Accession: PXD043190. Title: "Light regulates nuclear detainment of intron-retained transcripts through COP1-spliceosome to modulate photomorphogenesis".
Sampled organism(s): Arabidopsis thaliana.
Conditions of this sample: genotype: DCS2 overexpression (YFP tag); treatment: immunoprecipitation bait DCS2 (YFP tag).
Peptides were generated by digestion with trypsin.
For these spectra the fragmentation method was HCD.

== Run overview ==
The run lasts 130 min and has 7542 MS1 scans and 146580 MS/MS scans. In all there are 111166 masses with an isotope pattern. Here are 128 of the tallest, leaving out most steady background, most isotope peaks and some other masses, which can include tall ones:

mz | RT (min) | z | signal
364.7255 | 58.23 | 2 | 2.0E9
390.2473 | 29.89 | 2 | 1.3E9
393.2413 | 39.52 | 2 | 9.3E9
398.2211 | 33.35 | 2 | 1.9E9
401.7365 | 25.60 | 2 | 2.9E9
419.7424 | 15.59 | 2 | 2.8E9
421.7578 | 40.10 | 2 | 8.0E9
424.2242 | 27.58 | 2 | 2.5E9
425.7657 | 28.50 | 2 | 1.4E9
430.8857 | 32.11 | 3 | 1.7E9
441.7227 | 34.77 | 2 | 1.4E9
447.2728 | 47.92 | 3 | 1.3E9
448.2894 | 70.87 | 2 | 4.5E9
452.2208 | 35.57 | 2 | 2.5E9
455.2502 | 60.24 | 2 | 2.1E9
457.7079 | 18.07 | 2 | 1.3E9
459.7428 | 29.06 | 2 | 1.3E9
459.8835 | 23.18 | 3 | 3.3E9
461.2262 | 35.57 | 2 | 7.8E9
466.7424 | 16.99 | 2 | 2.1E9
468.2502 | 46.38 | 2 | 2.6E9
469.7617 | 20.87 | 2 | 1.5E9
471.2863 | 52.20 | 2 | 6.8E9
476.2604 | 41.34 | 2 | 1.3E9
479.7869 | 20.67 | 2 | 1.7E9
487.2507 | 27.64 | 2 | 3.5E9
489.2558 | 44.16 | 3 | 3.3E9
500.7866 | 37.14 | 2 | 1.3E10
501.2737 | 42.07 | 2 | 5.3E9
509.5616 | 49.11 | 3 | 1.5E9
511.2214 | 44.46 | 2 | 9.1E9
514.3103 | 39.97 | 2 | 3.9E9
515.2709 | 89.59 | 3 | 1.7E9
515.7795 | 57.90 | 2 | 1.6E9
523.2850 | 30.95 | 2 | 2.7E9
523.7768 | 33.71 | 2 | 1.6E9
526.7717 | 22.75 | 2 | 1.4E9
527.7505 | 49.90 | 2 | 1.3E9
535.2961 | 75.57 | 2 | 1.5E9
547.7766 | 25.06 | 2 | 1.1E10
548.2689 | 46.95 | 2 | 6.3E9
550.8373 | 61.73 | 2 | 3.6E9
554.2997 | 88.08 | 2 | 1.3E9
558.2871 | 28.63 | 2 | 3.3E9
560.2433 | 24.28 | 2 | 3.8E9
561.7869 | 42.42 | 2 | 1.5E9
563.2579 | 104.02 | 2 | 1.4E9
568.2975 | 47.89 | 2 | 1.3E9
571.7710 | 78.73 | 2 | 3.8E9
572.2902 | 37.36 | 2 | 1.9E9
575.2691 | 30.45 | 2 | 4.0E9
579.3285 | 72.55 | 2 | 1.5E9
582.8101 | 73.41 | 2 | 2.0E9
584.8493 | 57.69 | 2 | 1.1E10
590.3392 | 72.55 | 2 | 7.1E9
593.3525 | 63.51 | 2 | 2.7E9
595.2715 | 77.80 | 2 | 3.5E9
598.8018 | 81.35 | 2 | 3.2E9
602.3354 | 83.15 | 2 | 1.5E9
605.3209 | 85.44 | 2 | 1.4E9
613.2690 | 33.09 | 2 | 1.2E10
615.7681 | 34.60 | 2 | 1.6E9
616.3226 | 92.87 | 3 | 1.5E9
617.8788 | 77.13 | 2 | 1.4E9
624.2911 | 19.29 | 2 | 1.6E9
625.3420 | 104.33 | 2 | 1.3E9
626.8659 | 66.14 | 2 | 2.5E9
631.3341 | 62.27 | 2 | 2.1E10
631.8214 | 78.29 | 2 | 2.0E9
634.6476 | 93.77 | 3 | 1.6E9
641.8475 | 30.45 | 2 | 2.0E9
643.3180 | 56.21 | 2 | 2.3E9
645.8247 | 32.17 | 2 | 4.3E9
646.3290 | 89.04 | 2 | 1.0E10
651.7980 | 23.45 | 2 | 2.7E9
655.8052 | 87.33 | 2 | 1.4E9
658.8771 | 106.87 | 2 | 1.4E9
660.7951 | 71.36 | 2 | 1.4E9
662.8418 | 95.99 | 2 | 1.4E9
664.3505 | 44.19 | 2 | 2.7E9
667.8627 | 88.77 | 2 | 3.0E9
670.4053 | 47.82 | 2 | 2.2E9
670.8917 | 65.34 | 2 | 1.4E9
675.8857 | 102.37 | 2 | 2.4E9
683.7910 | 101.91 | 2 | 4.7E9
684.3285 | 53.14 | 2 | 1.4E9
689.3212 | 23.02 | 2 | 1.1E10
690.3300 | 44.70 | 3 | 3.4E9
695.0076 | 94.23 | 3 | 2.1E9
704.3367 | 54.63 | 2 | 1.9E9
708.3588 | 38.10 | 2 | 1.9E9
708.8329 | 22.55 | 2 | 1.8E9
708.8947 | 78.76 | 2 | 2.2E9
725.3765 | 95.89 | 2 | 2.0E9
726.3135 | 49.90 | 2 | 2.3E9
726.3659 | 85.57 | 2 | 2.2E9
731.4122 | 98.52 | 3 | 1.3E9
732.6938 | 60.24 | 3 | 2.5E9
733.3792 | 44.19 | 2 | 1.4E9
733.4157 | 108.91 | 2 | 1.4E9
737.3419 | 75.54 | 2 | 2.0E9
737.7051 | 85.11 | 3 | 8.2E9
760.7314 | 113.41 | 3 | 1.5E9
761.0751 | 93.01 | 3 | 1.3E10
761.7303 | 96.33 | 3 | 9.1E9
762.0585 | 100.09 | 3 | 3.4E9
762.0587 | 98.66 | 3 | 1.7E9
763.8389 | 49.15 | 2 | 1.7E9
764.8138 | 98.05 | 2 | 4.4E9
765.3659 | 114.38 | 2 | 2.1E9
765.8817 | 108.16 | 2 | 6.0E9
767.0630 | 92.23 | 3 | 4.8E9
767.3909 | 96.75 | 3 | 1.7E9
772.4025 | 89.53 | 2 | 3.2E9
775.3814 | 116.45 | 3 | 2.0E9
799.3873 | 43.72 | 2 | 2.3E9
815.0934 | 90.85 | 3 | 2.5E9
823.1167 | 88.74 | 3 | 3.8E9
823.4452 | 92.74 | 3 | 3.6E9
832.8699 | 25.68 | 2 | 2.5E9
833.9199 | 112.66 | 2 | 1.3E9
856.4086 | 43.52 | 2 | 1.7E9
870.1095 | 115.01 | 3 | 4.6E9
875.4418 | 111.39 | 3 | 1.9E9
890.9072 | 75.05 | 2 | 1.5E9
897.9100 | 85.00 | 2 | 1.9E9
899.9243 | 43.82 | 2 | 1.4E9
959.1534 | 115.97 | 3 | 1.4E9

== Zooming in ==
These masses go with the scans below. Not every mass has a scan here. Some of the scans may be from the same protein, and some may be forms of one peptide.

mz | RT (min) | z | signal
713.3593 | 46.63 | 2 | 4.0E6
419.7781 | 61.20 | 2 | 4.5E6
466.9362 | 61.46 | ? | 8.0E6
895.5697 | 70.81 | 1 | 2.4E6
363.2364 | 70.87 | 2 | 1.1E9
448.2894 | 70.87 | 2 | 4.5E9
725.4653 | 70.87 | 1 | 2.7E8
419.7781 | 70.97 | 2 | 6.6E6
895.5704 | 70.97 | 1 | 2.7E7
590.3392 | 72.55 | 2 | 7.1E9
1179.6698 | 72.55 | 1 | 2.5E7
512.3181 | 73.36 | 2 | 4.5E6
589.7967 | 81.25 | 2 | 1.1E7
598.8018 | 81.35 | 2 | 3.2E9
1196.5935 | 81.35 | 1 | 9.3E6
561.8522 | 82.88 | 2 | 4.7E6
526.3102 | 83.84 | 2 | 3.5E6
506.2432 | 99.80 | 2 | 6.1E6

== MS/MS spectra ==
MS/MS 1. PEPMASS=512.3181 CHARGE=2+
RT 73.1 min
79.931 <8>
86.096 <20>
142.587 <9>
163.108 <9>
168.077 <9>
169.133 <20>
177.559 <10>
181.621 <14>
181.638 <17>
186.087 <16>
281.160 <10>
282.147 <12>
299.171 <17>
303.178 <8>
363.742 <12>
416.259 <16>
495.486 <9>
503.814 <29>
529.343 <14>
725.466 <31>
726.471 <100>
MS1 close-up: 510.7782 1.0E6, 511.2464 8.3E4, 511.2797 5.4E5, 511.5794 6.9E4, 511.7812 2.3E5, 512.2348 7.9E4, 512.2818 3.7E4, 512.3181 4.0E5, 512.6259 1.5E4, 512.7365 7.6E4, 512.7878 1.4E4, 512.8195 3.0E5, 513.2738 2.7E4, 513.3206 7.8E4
Ions assigned: [(303.178, "y(3)+ +AGR"), (416.259, "y(4)+ +L"), (529.343, "y(5)+ +I"), (725.466, "y(7)+ +PV"), (186.087, "b(2)+ +QG"), (299.171, "b(3)+ +L"), (168.077, "b(2)-H2O+"), (281.160, "b(3)-H2O+"), (282.147, "b(3)-NH3+"), (86.096, "imm L/I")]
Proposed peptide: QGLPVILAGR
Confidence: confident, 99%
Protein: DEAD-box ATP-dependent RNA helicase 35 (RH35, Q9LU46)

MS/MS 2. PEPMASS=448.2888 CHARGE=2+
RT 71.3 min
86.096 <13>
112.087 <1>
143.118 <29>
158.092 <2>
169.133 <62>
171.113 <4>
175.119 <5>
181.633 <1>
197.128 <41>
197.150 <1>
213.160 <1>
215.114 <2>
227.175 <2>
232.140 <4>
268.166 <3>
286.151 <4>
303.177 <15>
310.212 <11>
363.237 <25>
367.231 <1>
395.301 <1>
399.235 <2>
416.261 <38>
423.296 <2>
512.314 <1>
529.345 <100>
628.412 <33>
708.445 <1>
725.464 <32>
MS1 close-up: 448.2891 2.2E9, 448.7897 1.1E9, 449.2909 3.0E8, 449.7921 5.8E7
Against scan 1, this peptide measures about 128.06 Da lighter. Recurring here: scan 1's y(3)+, y(4)+, y(5)+ and y(7)+. Moved by the same mass: that scan's b(3)+ to 171.113 (b(2)+ here).
Ions assigned: [(175.119, "y(1)+ +R"), (232.140, "y(2)+ +G"), (303.177, "y(3)+ +A"), (416.261, "y(4)+ +L"), (529.345, "y(5)+ +I"), (628.412, "y(6)+ +V"), (725.464, "y(7)+ +P"), (363.237, "y(7)++"), (171.113, "b(2)+ +GL"), (268.166, "b(3)+ +P"), (367.231, "b(4)+ +V"), (158.092, "y(1)-NH3+"), (215.114, "y(2)-NH3+"), (286.151, "y(3)-NH3+"), (399.235, "y(4)-NH3+"), (512.314, "y(5)-NH3+"), (708.445, "y(7)-NH3+"), (143.118, "a(2)+"), (169.133, "int PV-CO"), (197.128, "int PV"), (213.160, "int VI"), (227.175, "int IL"), (310.212, "int LPV"), (423.296, "int LPVI"), (86.096, "imm L/I"), (112.087, "imm R-NH3")]
Proposed peptide: GLPVILAGR
Confidence: confident, 99%
Protein: DEAD-box ATP-dependent RNA helicase 35 (RH35, Q9LU46)

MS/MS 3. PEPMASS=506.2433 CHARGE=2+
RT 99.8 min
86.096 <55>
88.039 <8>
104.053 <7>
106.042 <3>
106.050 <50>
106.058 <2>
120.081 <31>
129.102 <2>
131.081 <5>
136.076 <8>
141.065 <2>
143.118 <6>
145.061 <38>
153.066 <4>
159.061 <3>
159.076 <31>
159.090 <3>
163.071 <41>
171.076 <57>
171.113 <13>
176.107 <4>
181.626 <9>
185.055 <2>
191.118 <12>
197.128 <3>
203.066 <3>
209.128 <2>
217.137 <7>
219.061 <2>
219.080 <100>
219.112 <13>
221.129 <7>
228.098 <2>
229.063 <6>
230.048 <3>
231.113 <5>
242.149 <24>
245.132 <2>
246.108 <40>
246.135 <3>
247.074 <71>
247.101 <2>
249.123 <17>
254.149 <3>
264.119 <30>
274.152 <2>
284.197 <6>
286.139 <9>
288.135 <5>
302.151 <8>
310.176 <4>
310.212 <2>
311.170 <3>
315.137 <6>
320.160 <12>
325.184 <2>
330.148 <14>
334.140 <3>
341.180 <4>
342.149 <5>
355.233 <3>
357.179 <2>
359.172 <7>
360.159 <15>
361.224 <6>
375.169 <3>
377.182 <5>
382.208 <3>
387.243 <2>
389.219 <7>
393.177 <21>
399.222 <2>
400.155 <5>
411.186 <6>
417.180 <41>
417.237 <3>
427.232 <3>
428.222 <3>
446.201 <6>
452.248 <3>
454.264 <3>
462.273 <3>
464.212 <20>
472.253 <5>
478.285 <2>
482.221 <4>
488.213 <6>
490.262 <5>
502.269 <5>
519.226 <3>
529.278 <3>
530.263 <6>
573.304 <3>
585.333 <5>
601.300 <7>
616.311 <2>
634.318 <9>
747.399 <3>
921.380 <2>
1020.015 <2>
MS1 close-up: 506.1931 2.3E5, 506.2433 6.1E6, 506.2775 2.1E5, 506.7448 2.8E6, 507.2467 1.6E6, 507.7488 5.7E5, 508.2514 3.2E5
Ions assigned: [(106.050, "y(1)+ +S"), (163.071, "y(2)+ +G"), (264.119, "y(3)+ +T"), (411.186, "y(4)+ +F"), (482.221, "y(5)+ +A"), (247.074, "b(2)+ +DM"), (360.159, "b(3)+ +I"), (417.180, "b(4)+ +G"), (530.263, "b(5)+ +I"), (601.300, "b(6)+ +A"), (145.061, "y(2)-H2O+"), (246.108, "y(3)-H2O+"), (393.177, "y(4)-H2O+"), (464.212, "y(5)-H2O+"), (634.318, "y(7)-H2O+"), (747.399, "y(8)-H2O+"), (229.063, "b(2)-H2O+"), (342.149, "b(3)-H2O+"), (88.039, "a(1)+"), (219.080, "a(2)+"), (502.269, "a(5)+"), (573.304, "a(6)+"), (131.081, "int TG-CO"), (141.065, "int TG-H2O"), (143.118, "int IG-CO"), (159.076, "int TG"), (171.113, "int IG"), (191.118, "int AF-CO"), (217.137, "int MI-CO"), (219.112, "int AF"), (221.129, "int FT-CO"), (231.113, "int FT-H2O"), (242.149, "int GIA"), (245.132, "int MI"), (249.123, "int FT"), (284.197, "int IGI"), (302.151, "int MIG"), (320.160, "int AFT"), (355.233, "int IGIA"), (377.182, "int AFTG"), (389.219, "int GIAF"), (86.096, "imm L/I"), (104.053, "imm M"), (120.081, "imm F")]
Proposed peptide: DMIGIAFTGS
Confidence: confident, 99%
Protein: DEAD-box ATP-dependent RNA helicase 35 (RH35, Q9LU46) (or a close relative)

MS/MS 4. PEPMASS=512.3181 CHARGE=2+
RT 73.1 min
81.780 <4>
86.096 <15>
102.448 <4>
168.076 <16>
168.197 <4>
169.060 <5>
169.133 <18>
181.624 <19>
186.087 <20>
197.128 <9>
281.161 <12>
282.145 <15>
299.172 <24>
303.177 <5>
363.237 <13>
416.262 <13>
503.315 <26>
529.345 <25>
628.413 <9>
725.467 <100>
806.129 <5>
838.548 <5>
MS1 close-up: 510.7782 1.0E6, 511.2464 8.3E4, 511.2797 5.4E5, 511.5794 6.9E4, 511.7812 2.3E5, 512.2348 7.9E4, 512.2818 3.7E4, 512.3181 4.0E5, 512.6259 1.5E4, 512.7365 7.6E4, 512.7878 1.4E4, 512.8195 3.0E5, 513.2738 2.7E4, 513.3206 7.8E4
The same precursor as scan 1 and at about the same time. The peaks in common include that scan's b(2)+, b(3)+, y(3)+, y(4)+, y(5)+ and y(7)+.
Ions assigned: [(303.177, "y(3)+ +AGR"), (416.262, "y(4)+ +L"), (529.345, "y(5)+ +I"), (628.413, "y(6)+ +V"), (725.467, "y(7)+ +P"), (363.237, "y(7)++"), (838.548, "y(8)+ +L"), (186.087, "b(2)+ +QG"), (299.172, "b(3)+ +L"), (168.076, "b(2)-H2O+"), (169.060, "b(2)-NH3+"), (281.161, "b(3)-H2O+"), (282.145, "b(3)-NH3+"), (503.315, "precursor-H2O++"), (169.133, "int PV-CO"), (197.128, "int PV"), (86.096, "imm L/I")]
Proposed peptide: QGLPVILAGR
Confidence: confident, 99%
Protein: DEAD-box ATP-dependent RNA helicase 35 (RH35, Q9LU46)

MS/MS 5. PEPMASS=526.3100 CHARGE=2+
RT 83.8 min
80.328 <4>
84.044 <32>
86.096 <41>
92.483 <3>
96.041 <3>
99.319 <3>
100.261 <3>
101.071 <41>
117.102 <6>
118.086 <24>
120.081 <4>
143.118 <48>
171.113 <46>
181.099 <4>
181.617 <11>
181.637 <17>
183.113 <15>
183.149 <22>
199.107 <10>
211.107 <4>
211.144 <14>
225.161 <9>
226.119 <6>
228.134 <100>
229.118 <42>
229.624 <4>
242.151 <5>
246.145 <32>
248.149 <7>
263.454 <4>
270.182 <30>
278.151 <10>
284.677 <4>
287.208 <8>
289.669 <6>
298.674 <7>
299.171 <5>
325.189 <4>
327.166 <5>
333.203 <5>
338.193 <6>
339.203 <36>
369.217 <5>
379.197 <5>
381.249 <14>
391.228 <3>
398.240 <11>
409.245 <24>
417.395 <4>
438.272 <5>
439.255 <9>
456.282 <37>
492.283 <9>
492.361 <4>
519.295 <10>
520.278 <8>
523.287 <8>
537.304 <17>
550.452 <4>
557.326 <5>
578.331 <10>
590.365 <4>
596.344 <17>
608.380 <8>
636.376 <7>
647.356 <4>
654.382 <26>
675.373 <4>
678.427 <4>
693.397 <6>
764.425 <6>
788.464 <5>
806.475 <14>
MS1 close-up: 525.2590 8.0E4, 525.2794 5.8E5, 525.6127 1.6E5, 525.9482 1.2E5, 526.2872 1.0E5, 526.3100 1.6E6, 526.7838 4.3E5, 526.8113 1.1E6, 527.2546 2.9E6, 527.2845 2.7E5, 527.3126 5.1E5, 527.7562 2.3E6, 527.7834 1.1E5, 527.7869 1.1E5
Ions assigned: [(118.086, "y(1)+ +V"), (246.145, "y(2)+ +Q"), (456.282, "y(4)+ +PI"), (557.326, "y(5)+ +T"), (654.382, "y(6)+ +P"), (171.113, "b(2)+ +GI"), (270.182, "b(3)+ +V"), (398.240, "b(4)+ +Q"), (596.344, "b(6)+ +PT"), (693.397, "b(7)+ +P"), (806.475, "b(8)+ +I"), (228.134, "y(2)-H2O+"), (229.118, "y(2)-NH3+"), (438.272, "y(4)-H2O+"), (439.255, "y(4)-NH3+"), (636.376, "y(6)-H2O+"), (764.425, "y(7)-H2O+"), (578.331, "b(6)-H2O+"), (788.464, "b(8)-H2O+"), (143.118, "a(2)+"), (181.099, "int PT-H2O"), (183.149, "int PI-CO"), (199.107, "int PT"), (211.144, "int PI"), (226.119, "int QP"), (242.151, "int IQ"), (325.189, "int VQP"), (327.166, "int QPT"), (339.203, "int PIQ"), (409.245, "int PTPI"), (537.304, "int PTPIQ"), (84.044, "imm Q-NH3"), (86.096, "imm L/I"), (101.071, "imm Q")]
Proposed peptide: GIVQPTPIQV
Confidence: confident, 99%
Protein: DEAD-box ATP-dependent RNA helicase 35 (RH35, Q9LU46)

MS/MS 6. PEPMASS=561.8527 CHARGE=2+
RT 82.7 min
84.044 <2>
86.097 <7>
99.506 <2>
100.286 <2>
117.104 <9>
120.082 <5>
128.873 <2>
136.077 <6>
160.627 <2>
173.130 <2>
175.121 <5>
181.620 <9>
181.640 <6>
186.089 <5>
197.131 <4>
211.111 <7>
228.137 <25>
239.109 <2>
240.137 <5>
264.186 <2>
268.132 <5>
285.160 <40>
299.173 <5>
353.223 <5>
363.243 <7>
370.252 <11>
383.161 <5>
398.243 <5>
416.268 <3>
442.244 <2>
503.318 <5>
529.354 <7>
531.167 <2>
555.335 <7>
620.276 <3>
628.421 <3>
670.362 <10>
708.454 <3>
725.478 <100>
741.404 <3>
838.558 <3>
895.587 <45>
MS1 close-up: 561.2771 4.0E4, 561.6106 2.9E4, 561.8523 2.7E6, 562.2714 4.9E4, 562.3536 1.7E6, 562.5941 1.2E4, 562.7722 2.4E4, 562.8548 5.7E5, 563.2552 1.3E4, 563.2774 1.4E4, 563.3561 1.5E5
Compared with scan 1, this peptide measures about 99.07 Da heavier. The peaks in common include that scan's y(4)+, y(5)+ and y(7)+. Shifted by that mass: scan 1's b(2)+ to 285.160 (b(3)+ here), b(3)+ to 398.243 (b(4)+ here).
Ions assigned: [(175.121, "y(1)+ +R"), (416.268, "y(4)+ +LAG"), (529.354, "y(5)+ +I"), (628.421, "y(6)+ +V"), (725.478, "y(7)+ +P"), (363.243, "y(7)++"), (838.558, "y(8)+ +L"), (895.587, "y(9)+ +G"), (228.137, "b(2)+ +VQ"), (285.160, "b(3)+ +G"), (398.243, "b(4)+ +L"), (708.454, "y(7)-NH3+"), (211.111, "b(2)-NH3+"), (268.132, "b(3)-NH3+"), (370.252, "a(4)+"), (186.089, "int QG"), (197.131, "int PV"), (84.044, "imm Q-NH3"), (86.097, "imm L/I")]
Proposed peptide: VQGLPVILAGR
Confidence: confident, 99%
Protein: DEAD-box ATP-dependent RNA helicase 35 (RH35, Q9LU46)

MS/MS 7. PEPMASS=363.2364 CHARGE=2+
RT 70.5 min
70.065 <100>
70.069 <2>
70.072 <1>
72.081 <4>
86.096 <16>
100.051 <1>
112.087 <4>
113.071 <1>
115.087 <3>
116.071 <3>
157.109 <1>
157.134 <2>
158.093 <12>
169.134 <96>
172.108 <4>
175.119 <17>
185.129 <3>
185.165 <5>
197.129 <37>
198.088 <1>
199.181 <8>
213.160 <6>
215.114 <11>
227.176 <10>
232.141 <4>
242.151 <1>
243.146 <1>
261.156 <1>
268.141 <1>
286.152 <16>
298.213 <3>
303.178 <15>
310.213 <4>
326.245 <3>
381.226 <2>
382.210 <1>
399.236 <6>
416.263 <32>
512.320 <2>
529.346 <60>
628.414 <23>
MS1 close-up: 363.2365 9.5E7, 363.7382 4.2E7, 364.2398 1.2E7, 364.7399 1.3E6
Against scan 2, this peptide measures about 170.10 Da lighter. The two peak together, so the shorter may have broken off the longer in the ion source. The peaks in common include that scan's y(1)+, y(2)+, y(3)+, y(4)+, y(5)+ and y(6)+. Moved by the same mass: scan 2's b(4)+ to 197.129 (b(2)+ here).
Ions assigned: [(175.119, "y(1)+ +R"), (232.141, "y(2)+ +G"), (303.178, "y(3)+ +A"), (416.263, "y(4)+ +L"), (529.346, "y(5)+ +I"), (628.414, "y(6)+ +V"), (197.129, "b(2)+ +PV"), (310.213, "b(3)+ +I"), (157.109, "y(1)-H2O+"), (158.093, "y(1)-NH3+"), (215.114, "y(2)-NH3+"), (286.152, "y(3)-NH3+"), (399.236, "y(4)-NH3+"), (512.320, "y(5)-NH3+"), (169.134, "a(2)+"), (157.134, "int LA-CO"), (185.129, "int LA"), (185.165, "int VI-CO"), (199.181, "int IL-CO"), (213.160, "int VI"), (227.176, "int IL"), (242.151, "int LAG"), (298.213, "int ILA"), (326.245, "int VIL"), (70.065, "imm P"), (72.081, "imm V"), (86.096, "imm L/I"), (112.087, "imm R-NH3")]
Proposed peptide: PVILAGR
Confidence: confident, 99%
Protein: DEAD-box ATP-dependent RNA helicase 35 (RH35, Q9LU46)

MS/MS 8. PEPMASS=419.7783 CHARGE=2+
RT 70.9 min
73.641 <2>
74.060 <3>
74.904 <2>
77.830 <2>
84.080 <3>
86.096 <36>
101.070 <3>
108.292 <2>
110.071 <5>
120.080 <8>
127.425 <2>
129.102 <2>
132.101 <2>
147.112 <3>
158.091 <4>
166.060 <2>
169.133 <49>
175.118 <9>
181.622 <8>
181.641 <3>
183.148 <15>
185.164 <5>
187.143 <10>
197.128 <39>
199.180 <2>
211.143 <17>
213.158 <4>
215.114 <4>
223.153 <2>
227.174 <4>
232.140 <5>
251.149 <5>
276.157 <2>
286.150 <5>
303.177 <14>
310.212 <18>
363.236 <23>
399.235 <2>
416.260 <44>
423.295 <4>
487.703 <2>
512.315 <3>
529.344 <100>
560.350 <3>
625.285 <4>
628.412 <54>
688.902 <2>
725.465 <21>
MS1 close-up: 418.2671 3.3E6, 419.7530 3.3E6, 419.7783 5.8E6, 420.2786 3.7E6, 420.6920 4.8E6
Relative to scan 2, the neutral mass is about 57.02 Da lighter. The peaks in common include that scan's y(1)+, y(2)+, y(3)+, y(4)+, y(5)+, y(6)+, y(7)+ and y(7)++. Moved by the same mass: that scan's b(3)+ to 211.143 (b(2)+ here), b(4)+ to 310.212 (b(3)+ here).
Ions assigned: [(175.118, "y(1)+ +R"), (232.140, "y(2)+ +G"), (303.177, "y(3)+ +A"), (416.260, "y(4)+ +L"), (529.344, "y(5)+ +I"), (628.412, "y(6)+ +V"), (725.465, "y(7)+ +P"), (363.236, "y(7)++"), (211.143, "b(2)+ +LP"), (310.212, "b(3)+ +V"), (423.295, "b(4)+ +I"), (158.091, "y(1)-NH3+"), (215.114, "y(2)-NH3+"), (286.150, "y(3)-NH3+"), (399.235, "y(4)-NH3+"), (512.315, "y(5)-NH3+"), (183.148, "a(2)+"), (169.133, "int PV-CO"), (185.164, "int VI-CO"), (197.128, "int PV"), (199.180, "int IL-CO"), (213.158, "int VI"), (227.174, "int IL"), (86.096, "imm L/I")]
Proposed peptide: LPVILAGR
Confidence: confident, 99%
Protein: DEAD-box ATP-dependent RNA helicase 35 (RH35, Q9LU46)

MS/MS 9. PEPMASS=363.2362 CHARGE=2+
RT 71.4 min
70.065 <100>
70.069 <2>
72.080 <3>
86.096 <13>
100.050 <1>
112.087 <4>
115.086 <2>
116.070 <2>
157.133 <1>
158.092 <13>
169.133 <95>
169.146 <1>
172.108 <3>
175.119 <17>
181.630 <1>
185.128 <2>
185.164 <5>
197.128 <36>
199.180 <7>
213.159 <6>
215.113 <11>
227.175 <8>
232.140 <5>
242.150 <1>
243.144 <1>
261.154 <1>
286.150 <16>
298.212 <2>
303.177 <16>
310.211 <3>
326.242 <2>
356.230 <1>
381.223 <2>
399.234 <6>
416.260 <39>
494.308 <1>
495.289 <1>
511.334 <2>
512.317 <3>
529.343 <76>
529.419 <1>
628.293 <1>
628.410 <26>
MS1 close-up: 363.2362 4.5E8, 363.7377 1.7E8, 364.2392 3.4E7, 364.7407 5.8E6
The same precursor as scan 7. Recurring here: that scan's b(2)+, b(3)+, y(1)+, y(2)+, y(3)+, y(4)+, y(5)+ and y(6)+.
Ions assigned: [(175.119, "y(1)+ +R"), (232.140, "y(2)+ +G"), (303.177, "y(3)+ +A"), (416.260, "y(4)+ +L"), (529.343, "y(5)+ +I"), (628.410, "y(6)+ +V"), (197.128, "b(2)+ +PV"), (310.211, "b(3)+ +I"), (158.092, "y(1)-NH3+"), (215.113, "y(2)-NH3+"), (286.150, "y(3)-NH3+"), (399.234, "y(4)-NH3+"), (512.317, "y(5)-NH3+"), (169.133, "a(2)+"), (157.133, "int LA-CO"), (185.128, "int LA"), (185.164, "int VI-CO"), (199.180, "int IL-CO"), (213.159, "int VI"), (227.175, "int IL"), (242.150, "int LAG"), (298.212, "int ILA"), (326.242, "int VIL"), (70.065, "imm P"), (72.080, "imm V"), (86.096, "imm L/I"), (112.087, "imm R-NH3")]
Proposed peptide: PVILAGR
Confidence: confident, 99%
Protein: DEAD-box ATP-dependent RNA helicase 35 (RH35, Q9LU46)

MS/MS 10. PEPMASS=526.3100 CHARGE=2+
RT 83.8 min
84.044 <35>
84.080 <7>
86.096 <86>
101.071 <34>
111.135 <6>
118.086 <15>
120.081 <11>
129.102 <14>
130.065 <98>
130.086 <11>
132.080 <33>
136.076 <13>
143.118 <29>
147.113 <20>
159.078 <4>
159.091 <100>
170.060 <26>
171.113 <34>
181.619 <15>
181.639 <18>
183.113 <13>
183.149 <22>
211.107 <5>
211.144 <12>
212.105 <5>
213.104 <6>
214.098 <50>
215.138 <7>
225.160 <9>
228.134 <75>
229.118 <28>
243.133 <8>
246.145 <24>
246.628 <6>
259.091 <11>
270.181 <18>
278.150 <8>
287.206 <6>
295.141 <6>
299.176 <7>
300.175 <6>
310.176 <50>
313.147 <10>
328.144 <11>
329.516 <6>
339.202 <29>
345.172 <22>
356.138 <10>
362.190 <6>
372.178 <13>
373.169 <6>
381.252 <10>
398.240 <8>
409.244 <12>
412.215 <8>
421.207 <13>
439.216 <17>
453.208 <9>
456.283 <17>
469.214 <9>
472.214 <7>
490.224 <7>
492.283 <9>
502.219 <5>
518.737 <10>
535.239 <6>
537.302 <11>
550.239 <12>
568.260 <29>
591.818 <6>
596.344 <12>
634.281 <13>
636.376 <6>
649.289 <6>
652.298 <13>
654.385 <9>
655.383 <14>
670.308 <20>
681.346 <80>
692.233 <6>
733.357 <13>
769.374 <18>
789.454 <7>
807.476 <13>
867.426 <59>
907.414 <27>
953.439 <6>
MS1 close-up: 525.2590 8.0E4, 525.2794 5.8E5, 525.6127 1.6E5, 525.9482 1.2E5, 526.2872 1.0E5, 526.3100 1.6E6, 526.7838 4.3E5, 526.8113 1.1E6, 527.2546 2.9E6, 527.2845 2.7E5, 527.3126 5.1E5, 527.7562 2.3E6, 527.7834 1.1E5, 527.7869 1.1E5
Same precursor as scan 5 and at about the same time. The peaks in common include scan 5's b(2)+, b(3)+, b(4)+, b(6)+, y(1)+, y(2)+, y(4)+ and y(6)+.
Ions assigned: [(118.086, "y(1)+ +V"), (246.145, "y(2)+ +Q"), (456.283, "y(4)+ +PI"), (654.385, "y(6)+ +PT"), (171.113, "b(2)+ +GI"), (270.181, "b(3)+ +V"), (398.240, "b(4)+ +Q"), (596.344, "b(6)+ +PT"), (228.134, "y(2)-H2O+"), (229.118, "y(2)-NH3+"), (636.376, "y(6)-H2O+"), (789.454, "b(8)-NH3+"), (143.118, "a(2)+"), (84.044, "imm Q-NH3"), (86.096, "imm L/I"), (101.071, "imm Q")]
Proposed peptide: GIVQPTPIQV
Confidence: probable, 85%
Next best: something else (unlikely, 15%)
Protein: DEAD-box ATP-dependent RNA helicase 35 (RH35, Q9LU46)

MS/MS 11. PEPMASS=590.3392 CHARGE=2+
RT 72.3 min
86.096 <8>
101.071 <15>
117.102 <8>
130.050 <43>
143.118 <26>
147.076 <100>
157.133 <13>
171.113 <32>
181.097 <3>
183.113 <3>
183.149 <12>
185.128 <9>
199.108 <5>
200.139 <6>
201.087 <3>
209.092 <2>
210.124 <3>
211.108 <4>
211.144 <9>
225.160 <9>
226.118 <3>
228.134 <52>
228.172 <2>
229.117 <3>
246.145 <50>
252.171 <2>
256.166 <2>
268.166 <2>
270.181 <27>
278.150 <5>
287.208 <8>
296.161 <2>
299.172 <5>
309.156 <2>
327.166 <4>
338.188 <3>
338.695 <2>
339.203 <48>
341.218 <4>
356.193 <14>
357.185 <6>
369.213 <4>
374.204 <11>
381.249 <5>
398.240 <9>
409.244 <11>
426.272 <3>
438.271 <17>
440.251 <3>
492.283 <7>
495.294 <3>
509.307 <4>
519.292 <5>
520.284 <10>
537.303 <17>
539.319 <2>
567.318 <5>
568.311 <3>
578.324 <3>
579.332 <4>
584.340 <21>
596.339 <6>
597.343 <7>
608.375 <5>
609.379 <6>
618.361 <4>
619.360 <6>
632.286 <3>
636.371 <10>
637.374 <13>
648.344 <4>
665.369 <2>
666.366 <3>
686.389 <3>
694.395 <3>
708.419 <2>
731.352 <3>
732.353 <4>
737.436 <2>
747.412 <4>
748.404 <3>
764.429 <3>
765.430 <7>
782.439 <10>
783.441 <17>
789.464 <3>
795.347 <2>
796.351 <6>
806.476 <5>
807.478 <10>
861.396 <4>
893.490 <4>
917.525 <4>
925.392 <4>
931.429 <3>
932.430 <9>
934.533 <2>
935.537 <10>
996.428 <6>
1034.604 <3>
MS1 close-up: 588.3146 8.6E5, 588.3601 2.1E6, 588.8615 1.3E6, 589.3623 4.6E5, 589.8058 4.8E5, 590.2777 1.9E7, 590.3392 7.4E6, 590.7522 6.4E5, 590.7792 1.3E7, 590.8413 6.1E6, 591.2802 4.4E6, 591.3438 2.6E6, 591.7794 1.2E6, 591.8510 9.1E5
Relative to scan 5, this peptide measures about 128.06 Da heavier. The peaks in common include scan 5's b(2)+, b(3)+, b(4)+, b(6)+ and b(8)+. Shifted by that mass: scan 5's y(1)+ to 246.145 (y(2)+ here), y(2)+ to 374.204 (y(3)+ here), y(4)+ to 584.340 (y(5)+ here), y(6)+ to 782.439 (y(7)+ here).
Ions assigned: [(147.076, "y(1)+ +Q"), (246.145, "y(2)+ +V"), (374.204, "y(3)+ +Q"), (584.340, "y(5)+ +PI"), (782.439, "y(7)+ +PT"), (171.113, "b(2)+ +GI"), (270.181, "b(3)+ +V"), (398.240, "b(4)+ +Q"), (495.294, "b(5)+ +P"), (596.339, "b(6)+ +T"), (806.476, "b(8)+ +PI"), (934.533, "b(9)+ +Q"), (130.050, "y(1)-NH3+"), (228.134, "y(2)-H2O+"), (229.117, "y(2)-NH3+"), (356.193, "y(3)-H2O+"), (567.318, "y(5)-NH3+"), (764.429, "y(7)-H2O+"), (252.171, "b(3)-H2O+"), (578.324, "b(6)-H2O+"), (143.118, "a(2)+"), (181.097, "int PT-H2O"), (183.149, "int PI-CO"), (199.108, "int PT"), (211.144, "int PI"), (226.118, "int QP"), (278.150, "int PTP-H2O"), (296.161, "int PTP"), (309.156, "int QPT-H2O"), (327.166, "int QPT"), (339.203, "int PIQ"), (341.218, "int IVQ"), (409.244, "int PTPI"), (438.271, "int IVQP"), (440.251, "int TPIQ"), (537.303, "int PTPIQ"), (636.371, "int PTPIQV"), (86.096, "imm L/I"), (101.071, "imm Q")]
Proposed peptide: GIVQPTPIQVQ
Confidence: confident, 99%
Protein: DEAD-box ATP-dependent RNA helicase 35 (RH35, Q9LU46)

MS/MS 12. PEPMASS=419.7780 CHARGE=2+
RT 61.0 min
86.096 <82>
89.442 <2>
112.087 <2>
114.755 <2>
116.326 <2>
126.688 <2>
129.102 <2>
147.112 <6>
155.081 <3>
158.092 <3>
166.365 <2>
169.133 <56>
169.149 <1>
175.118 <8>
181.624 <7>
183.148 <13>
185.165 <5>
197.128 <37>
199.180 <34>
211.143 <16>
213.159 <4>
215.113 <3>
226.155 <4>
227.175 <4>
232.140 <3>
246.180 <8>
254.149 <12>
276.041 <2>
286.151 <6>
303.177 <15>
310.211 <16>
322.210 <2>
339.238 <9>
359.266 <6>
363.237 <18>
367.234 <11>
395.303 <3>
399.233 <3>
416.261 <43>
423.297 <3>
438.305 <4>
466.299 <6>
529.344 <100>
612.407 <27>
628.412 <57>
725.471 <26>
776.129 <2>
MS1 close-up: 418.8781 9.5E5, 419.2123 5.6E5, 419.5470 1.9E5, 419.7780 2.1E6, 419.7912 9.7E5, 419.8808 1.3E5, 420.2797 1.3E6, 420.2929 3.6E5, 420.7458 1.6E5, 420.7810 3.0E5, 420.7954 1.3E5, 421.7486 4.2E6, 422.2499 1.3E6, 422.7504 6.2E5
Same precursor as scan 8, but 10 min earlier. The peaks in common include that scan's y(1)+, y(2)+, y(3)+, y(4)+, y(5)+, y(6)+, y(7)+ and y(7)++.
Ions assigned: [(175.118, "y(1)+ +R"), (232.140, "y(2)+ +G"), (303.177, "y(3)+ +A"), (416.261, "y(4)+ +L"), (529.344, "y(5)+ +I"), (628.412, "y(6)+ +V"), (725.471, "y(7)+ +P"), (363.237, "y(7)++"), (211.143, "b(2)+ +LP"), (310.211, "b(3)+ +V"), (423.297, "b(4)+ +I"), (158.092, "y(1)-NH3+"), (215.113, "y(2)-NH3+"), (286.151, "y(3)-NH3+"), (399.233, "y(4)-NH3+"), (183.148, "a(2)+"), (395.303, "a(4)+"), (169.133, "int PV-CO"), (185.165, "int VI-CO"), (197.128, "int PV"), (199.180, "int IL-CO"), (213.159, "int VI"), (227.175, "int IL"), (86.096, "imm L/I"), (112.087, "imm R-NH3")]
Proposed peptide: LPVILAGR
Confidence: confident, 99%
Protein: DEAD-box ATP-dependent RNA helicase 35 (RH35, Q9LU46)

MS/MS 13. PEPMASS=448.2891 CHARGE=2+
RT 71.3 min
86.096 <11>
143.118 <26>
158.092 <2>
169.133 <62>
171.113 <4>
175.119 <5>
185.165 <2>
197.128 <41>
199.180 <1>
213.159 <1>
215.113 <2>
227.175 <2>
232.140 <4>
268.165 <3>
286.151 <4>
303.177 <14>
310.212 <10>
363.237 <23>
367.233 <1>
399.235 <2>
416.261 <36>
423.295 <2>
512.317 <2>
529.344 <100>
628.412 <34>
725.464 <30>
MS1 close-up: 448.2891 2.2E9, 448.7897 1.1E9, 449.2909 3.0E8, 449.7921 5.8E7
Same precursor as scan 2 and at about the same time. Shared peaks include that scan's y(1)+, y(2)+, y(3)+, y(4)+, y(5)+, y(6)+, y(7)+ and y(7)++.
Ions assigned: [(175.119, "y(1)+ +R"), (232.140, "y(2)+ +G"), (303.177, "y(3)+ +A"), (416.261, "y(4)+ +L"), (529.344, "y(5)+ +I"), (628.412, "y(6)+ +V"), (725.464, "y(7)+ +P"), (363.237, "y(7)++"), (171.113, "b(2)+ +GL"), (268.165, "b(3)+ +P"), (367.233, "b(4)+ +V"), (158.092, "y(1)-NH3+"), (215.113, "y(2)-NH3+"), (286.151, "y(3)-NH3+"), (399.235, "y(4)-NH3+"), (512.317, "y(5)-NH3+"), (143.118, "a(2)+"), (169.133, "int PV-CO"), (185.165, "int VI-CO"), (197.128, "int PV"), (199.180, "int IL-CO"), (213.159, "int VI"), (227.175, "int IL"), (310.212, "int LPV"), (423.295, "int LPVI"), (86.096, "imm L/I")]
Proposed peptide: GLPVILAGR
Confidence: confident, 99%
Protein: DEAD-box ATP-dependent RNA helicase 35 (RH35, Q9LU46)

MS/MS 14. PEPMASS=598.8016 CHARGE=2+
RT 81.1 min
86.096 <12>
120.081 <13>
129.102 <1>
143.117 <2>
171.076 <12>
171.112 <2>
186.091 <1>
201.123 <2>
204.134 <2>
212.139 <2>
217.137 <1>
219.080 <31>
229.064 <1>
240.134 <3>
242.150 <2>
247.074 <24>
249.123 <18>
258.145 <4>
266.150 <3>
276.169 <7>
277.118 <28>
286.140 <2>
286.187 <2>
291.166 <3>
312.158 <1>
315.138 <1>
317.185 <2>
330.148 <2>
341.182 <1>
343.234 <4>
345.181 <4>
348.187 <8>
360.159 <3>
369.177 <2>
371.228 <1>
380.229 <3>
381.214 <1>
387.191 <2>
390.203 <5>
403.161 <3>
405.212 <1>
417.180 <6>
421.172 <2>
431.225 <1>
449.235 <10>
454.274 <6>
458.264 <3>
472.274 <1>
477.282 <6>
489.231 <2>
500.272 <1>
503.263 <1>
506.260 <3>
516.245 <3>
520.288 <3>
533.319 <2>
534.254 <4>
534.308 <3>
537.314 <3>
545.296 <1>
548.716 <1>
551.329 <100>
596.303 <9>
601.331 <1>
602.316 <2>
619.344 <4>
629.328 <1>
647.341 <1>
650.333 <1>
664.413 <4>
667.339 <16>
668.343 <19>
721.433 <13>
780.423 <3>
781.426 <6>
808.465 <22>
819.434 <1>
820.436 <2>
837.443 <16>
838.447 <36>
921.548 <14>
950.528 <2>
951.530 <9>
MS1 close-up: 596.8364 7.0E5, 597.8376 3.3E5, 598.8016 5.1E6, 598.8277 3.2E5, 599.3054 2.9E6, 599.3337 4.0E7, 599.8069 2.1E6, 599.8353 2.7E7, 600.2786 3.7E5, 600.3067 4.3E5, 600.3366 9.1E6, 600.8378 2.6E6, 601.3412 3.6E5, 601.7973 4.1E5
Compared with scan 3, this peptide measures about 185.12 Da heavier. Shared peaks include scan 3's b(2)+, b(3)+ and b(4)+. Shifted by that mass: scan 3's y(1)+ to 291.166 (y(3)+ here), y(2)+ to 348.187 (y(4)+ here), y(3)+ to 449.235 (y(5)+ here), y(4)+ to 596.303 (y(6)+ here), y(5)+ to 667.339 (y(7)+ here).
Ions assigned: [(204.134, "y(2)+ +GK"), (291.166, "y(3)+ +S"), (348.187, "y(4)+ +G"), (449.235, "y(5)+ +T"), (596.303, "y(6)+ +F"), (667.339, "y(7)+ +A"), (780.423, "y(8)+ +I"), (837.443, "y(9)+ +G"), (950.528, "y(10)+ +I"), (247.074, "b(2)+ +DM"), (360.159, "b(3)+ +I"), (417.180, "b(4)+ +G"), (129.102, "y(1)-H2O+"), (431.225, "y(5)-H2O+"), (819.434, "y(9)-H2O+"), (229.064, "b(2)-H2O+"), (219.080, "a(2)+"), (242.150, "int GIA"), (86.096, "imm L/I"), (120.081, "imm F")]
Proposed peptide: DMIGIAFTGSGK
Confidence: confident, 99%
Protein: DEAD-box ATP-dependent RNA helicase 35 (RH35, Q9LU46) (or a close relative)

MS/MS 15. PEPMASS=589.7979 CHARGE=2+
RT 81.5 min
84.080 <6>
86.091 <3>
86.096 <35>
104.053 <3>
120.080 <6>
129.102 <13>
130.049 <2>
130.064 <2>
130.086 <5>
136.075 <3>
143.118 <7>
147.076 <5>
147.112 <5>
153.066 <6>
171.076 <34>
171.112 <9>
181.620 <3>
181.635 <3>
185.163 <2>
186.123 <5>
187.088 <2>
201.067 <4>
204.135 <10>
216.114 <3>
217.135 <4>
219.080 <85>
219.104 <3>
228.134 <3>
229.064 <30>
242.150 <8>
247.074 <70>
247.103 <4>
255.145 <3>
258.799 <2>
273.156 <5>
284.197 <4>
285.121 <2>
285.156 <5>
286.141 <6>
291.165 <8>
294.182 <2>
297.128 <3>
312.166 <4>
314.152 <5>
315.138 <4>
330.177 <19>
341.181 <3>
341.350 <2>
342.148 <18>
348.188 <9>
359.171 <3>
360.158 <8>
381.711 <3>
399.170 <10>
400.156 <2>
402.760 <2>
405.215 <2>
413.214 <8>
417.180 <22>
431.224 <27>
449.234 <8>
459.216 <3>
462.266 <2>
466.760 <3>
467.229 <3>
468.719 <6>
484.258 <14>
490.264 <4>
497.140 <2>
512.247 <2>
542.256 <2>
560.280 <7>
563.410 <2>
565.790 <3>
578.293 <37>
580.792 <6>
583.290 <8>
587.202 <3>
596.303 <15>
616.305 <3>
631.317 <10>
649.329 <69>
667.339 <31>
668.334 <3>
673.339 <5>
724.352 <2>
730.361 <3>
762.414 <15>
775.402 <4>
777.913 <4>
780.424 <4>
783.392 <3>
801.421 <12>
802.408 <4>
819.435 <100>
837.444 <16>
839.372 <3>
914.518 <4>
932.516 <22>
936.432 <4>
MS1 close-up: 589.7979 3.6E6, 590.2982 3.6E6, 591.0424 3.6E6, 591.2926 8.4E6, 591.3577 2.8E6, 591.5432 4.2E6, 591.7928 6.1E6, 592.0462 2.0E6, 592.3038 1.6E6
Relative to scan 14, this peptide measures about 18.01 Da lighter. Shared peaks include scan 14's b(2)+, b(3)+, b(4)+ and y(2)+. Moved by the same mass: that scan's y(3)+ to 273.156, y(4)+ to 330.177, y(5)+ to 431.224, y(6)+ to 578.293, y(7)+ to 649.329.
Ions assigned: [(147.112, "y(1)+ +K"), (204.135, "y(2)+ +G"), (273.156, "y(3)+ +S(-18.01)"), (330.177, "y(4)+ +G"), (431.224, "y(5)+ +T"), (578.293, "y(6)+ +F"), (649.329, "y(7)+ +A"), (762.414, "y(8)+ +I"), (381.711, "y(8)++"), (819.435, "y(9)+ +G"), (932.516, "y(10)+ +I"), (466.760, "y(10)++"), (247.074, "b(2)+ +DM"), (360.158, "b(3)+ +I"), (417.180, "b(4)+ +G"), (129.102, "y(1)-H2O+"), (130.086, "y(1)-NH3+"), (186.123, "y(2)-H2O+"), (255.145, "y(3)-H2O+"), (312.166, "y(4)-H2O+"), (413.214, "y(5)-H2O+"), (560.280, "y(6)-H2O+"), (631.317, "y(7)-H2O+"), (801.421, "y(9)-H2O+"), (802.408, "y(9)-NH3+"), (229.064, "b(2)-H2O+"), (342.148, "b(3)-H2O+"), (399.170, "b(4)-H2O+"), (583.290, "b(6)-H2O+"), (730.361, "b(7)-H2O+"), (219.080, "a(2)+"), (580.792, "precursor-H2O++"), (143.118, "int IG-CO"), (171.112, "int IG"), (242.150, "int GIA"), (284.197, "int IGI"), (285.121, "int TGS(-18.01)G"), (84.080, "imm K-NH3"), (86.096, "imm L/I"), (104.053, "imm M"), (120.080, "imm F")]
Proposed peptide: DMIGIAFTGS(-18.01)GK
Confidence: likely, 65%
Next best: DMIGIAFT(-18.01)GSGK (unlikely, 25%); something else (unlikely, 10%)
Protein: DEAD-box ATP-dependent RNA helicase 35 (RH35, Q9LU46) (or a close relative)

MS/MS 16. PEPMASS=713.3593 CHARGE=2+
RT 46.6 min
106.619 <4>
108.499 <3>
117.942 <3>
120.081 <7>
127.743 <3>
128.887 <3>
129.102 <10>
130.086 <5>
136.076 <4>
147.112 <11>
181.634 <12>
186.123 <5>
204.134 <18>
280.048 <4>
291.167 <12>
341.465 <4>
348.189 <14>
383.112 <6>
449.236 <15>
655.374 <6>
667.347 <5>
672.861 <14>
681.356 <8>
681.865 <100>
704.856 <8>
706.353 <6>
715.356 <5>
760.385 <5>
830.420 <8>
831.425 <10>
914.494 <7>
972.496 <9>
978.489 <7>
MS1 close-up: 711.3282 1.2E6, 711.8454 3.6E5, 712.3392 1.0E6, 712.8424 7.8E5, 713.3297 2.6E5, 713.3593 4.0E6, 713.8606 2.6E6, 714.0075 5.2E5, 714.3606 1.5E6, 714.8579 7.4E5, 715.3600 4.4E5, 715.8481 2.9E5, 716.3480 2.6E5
Compared with scan 14, this peptide measures about 229.12 Da heavier. Recurring here: scan 14's y(2)+, y(3)+, y(4)+, y(5)+ and y(7)+.
Ions assigned: [(147.112, "y(1)+ +K"), (204.134, "y(2)+ +G"), (291.167, "y(3)+ +S"), (348.189, "y(4)+ +G"), (449.236, "y(5)+ +T"), (667.347, "y(7)+ +AF"), (830.420, "b(8)+"), (129.102, "y(1)-H2O+"), (130.086, "y(1)-NH3+"), (186.123, "y(2)-H2O+"), (704.856, "precursor-NH3++"), (120.081, "imm F")]
Proposed peptide: GRDM(+15.99)IGIAFTGSGK
Confidence: confident, 99%
Protein: DEAD-box ATP-dependent RNA helicase 35 (RH35, Q9LU46) (or a close relative)

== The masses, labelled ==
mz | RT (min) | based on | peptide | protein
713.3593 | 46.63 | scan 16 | GRDM(+15.99)IGIAFTGSGK | RH35 (or a close relative)
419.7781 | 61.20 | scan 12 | LPVILAGR | RH35
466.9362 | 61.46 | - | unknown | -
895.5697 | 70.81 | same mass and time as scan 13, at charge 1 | GLPVILAGR | RH35
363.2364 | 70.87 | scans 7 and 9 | PVILAGR | RH35
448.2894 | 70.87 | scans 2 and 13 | GLPVILAGR | RH35
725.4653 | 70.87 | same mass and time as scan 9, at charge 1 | PVILAGR | RH35
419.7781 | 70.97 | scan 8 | LPVILAGR | RH35
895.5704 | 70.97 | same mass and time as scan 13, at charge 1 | GLPVILAGR | RH35
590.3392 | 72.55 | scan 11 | GIVQPTPIQVQ | RH35
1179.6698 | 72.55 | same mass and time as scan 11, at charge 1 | GIVQPTPIQVQ | RH35
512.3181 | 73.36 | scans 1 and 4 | QGLPVILAGR | RH35
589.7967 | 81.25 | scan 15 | DMIGIAFTGS(-18.01)GK (site uncertain) | RH35 (or a close relative)
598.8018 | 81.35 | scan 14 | DMIGIAFTGSGK | RH35 (or a close relative)
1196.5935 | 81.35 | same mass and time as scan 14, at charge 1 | DMIGIAFTGSGK | RH35 (or a close relative)
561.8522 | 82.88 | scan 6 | VQGLPVILAGR | RH35
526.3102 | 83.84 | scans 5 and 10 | GIVQPTPIQV | RH35
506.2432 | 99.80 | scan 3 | DMIGIAFTGS | RH35 (or a close relative)

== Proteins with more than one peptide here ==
- Scans 1, 2, 3, 4, 5, 6, 7, 8, 9, 10, 11, 12, 13, 14, 15 and 16: 10 peptides of DEAD-box ATP-dependent RNA helicase 35 (RH35, Q9LU46). These scans cover residues 165-196 of its 591 residues. 3 of the peptides could also come from a close relative.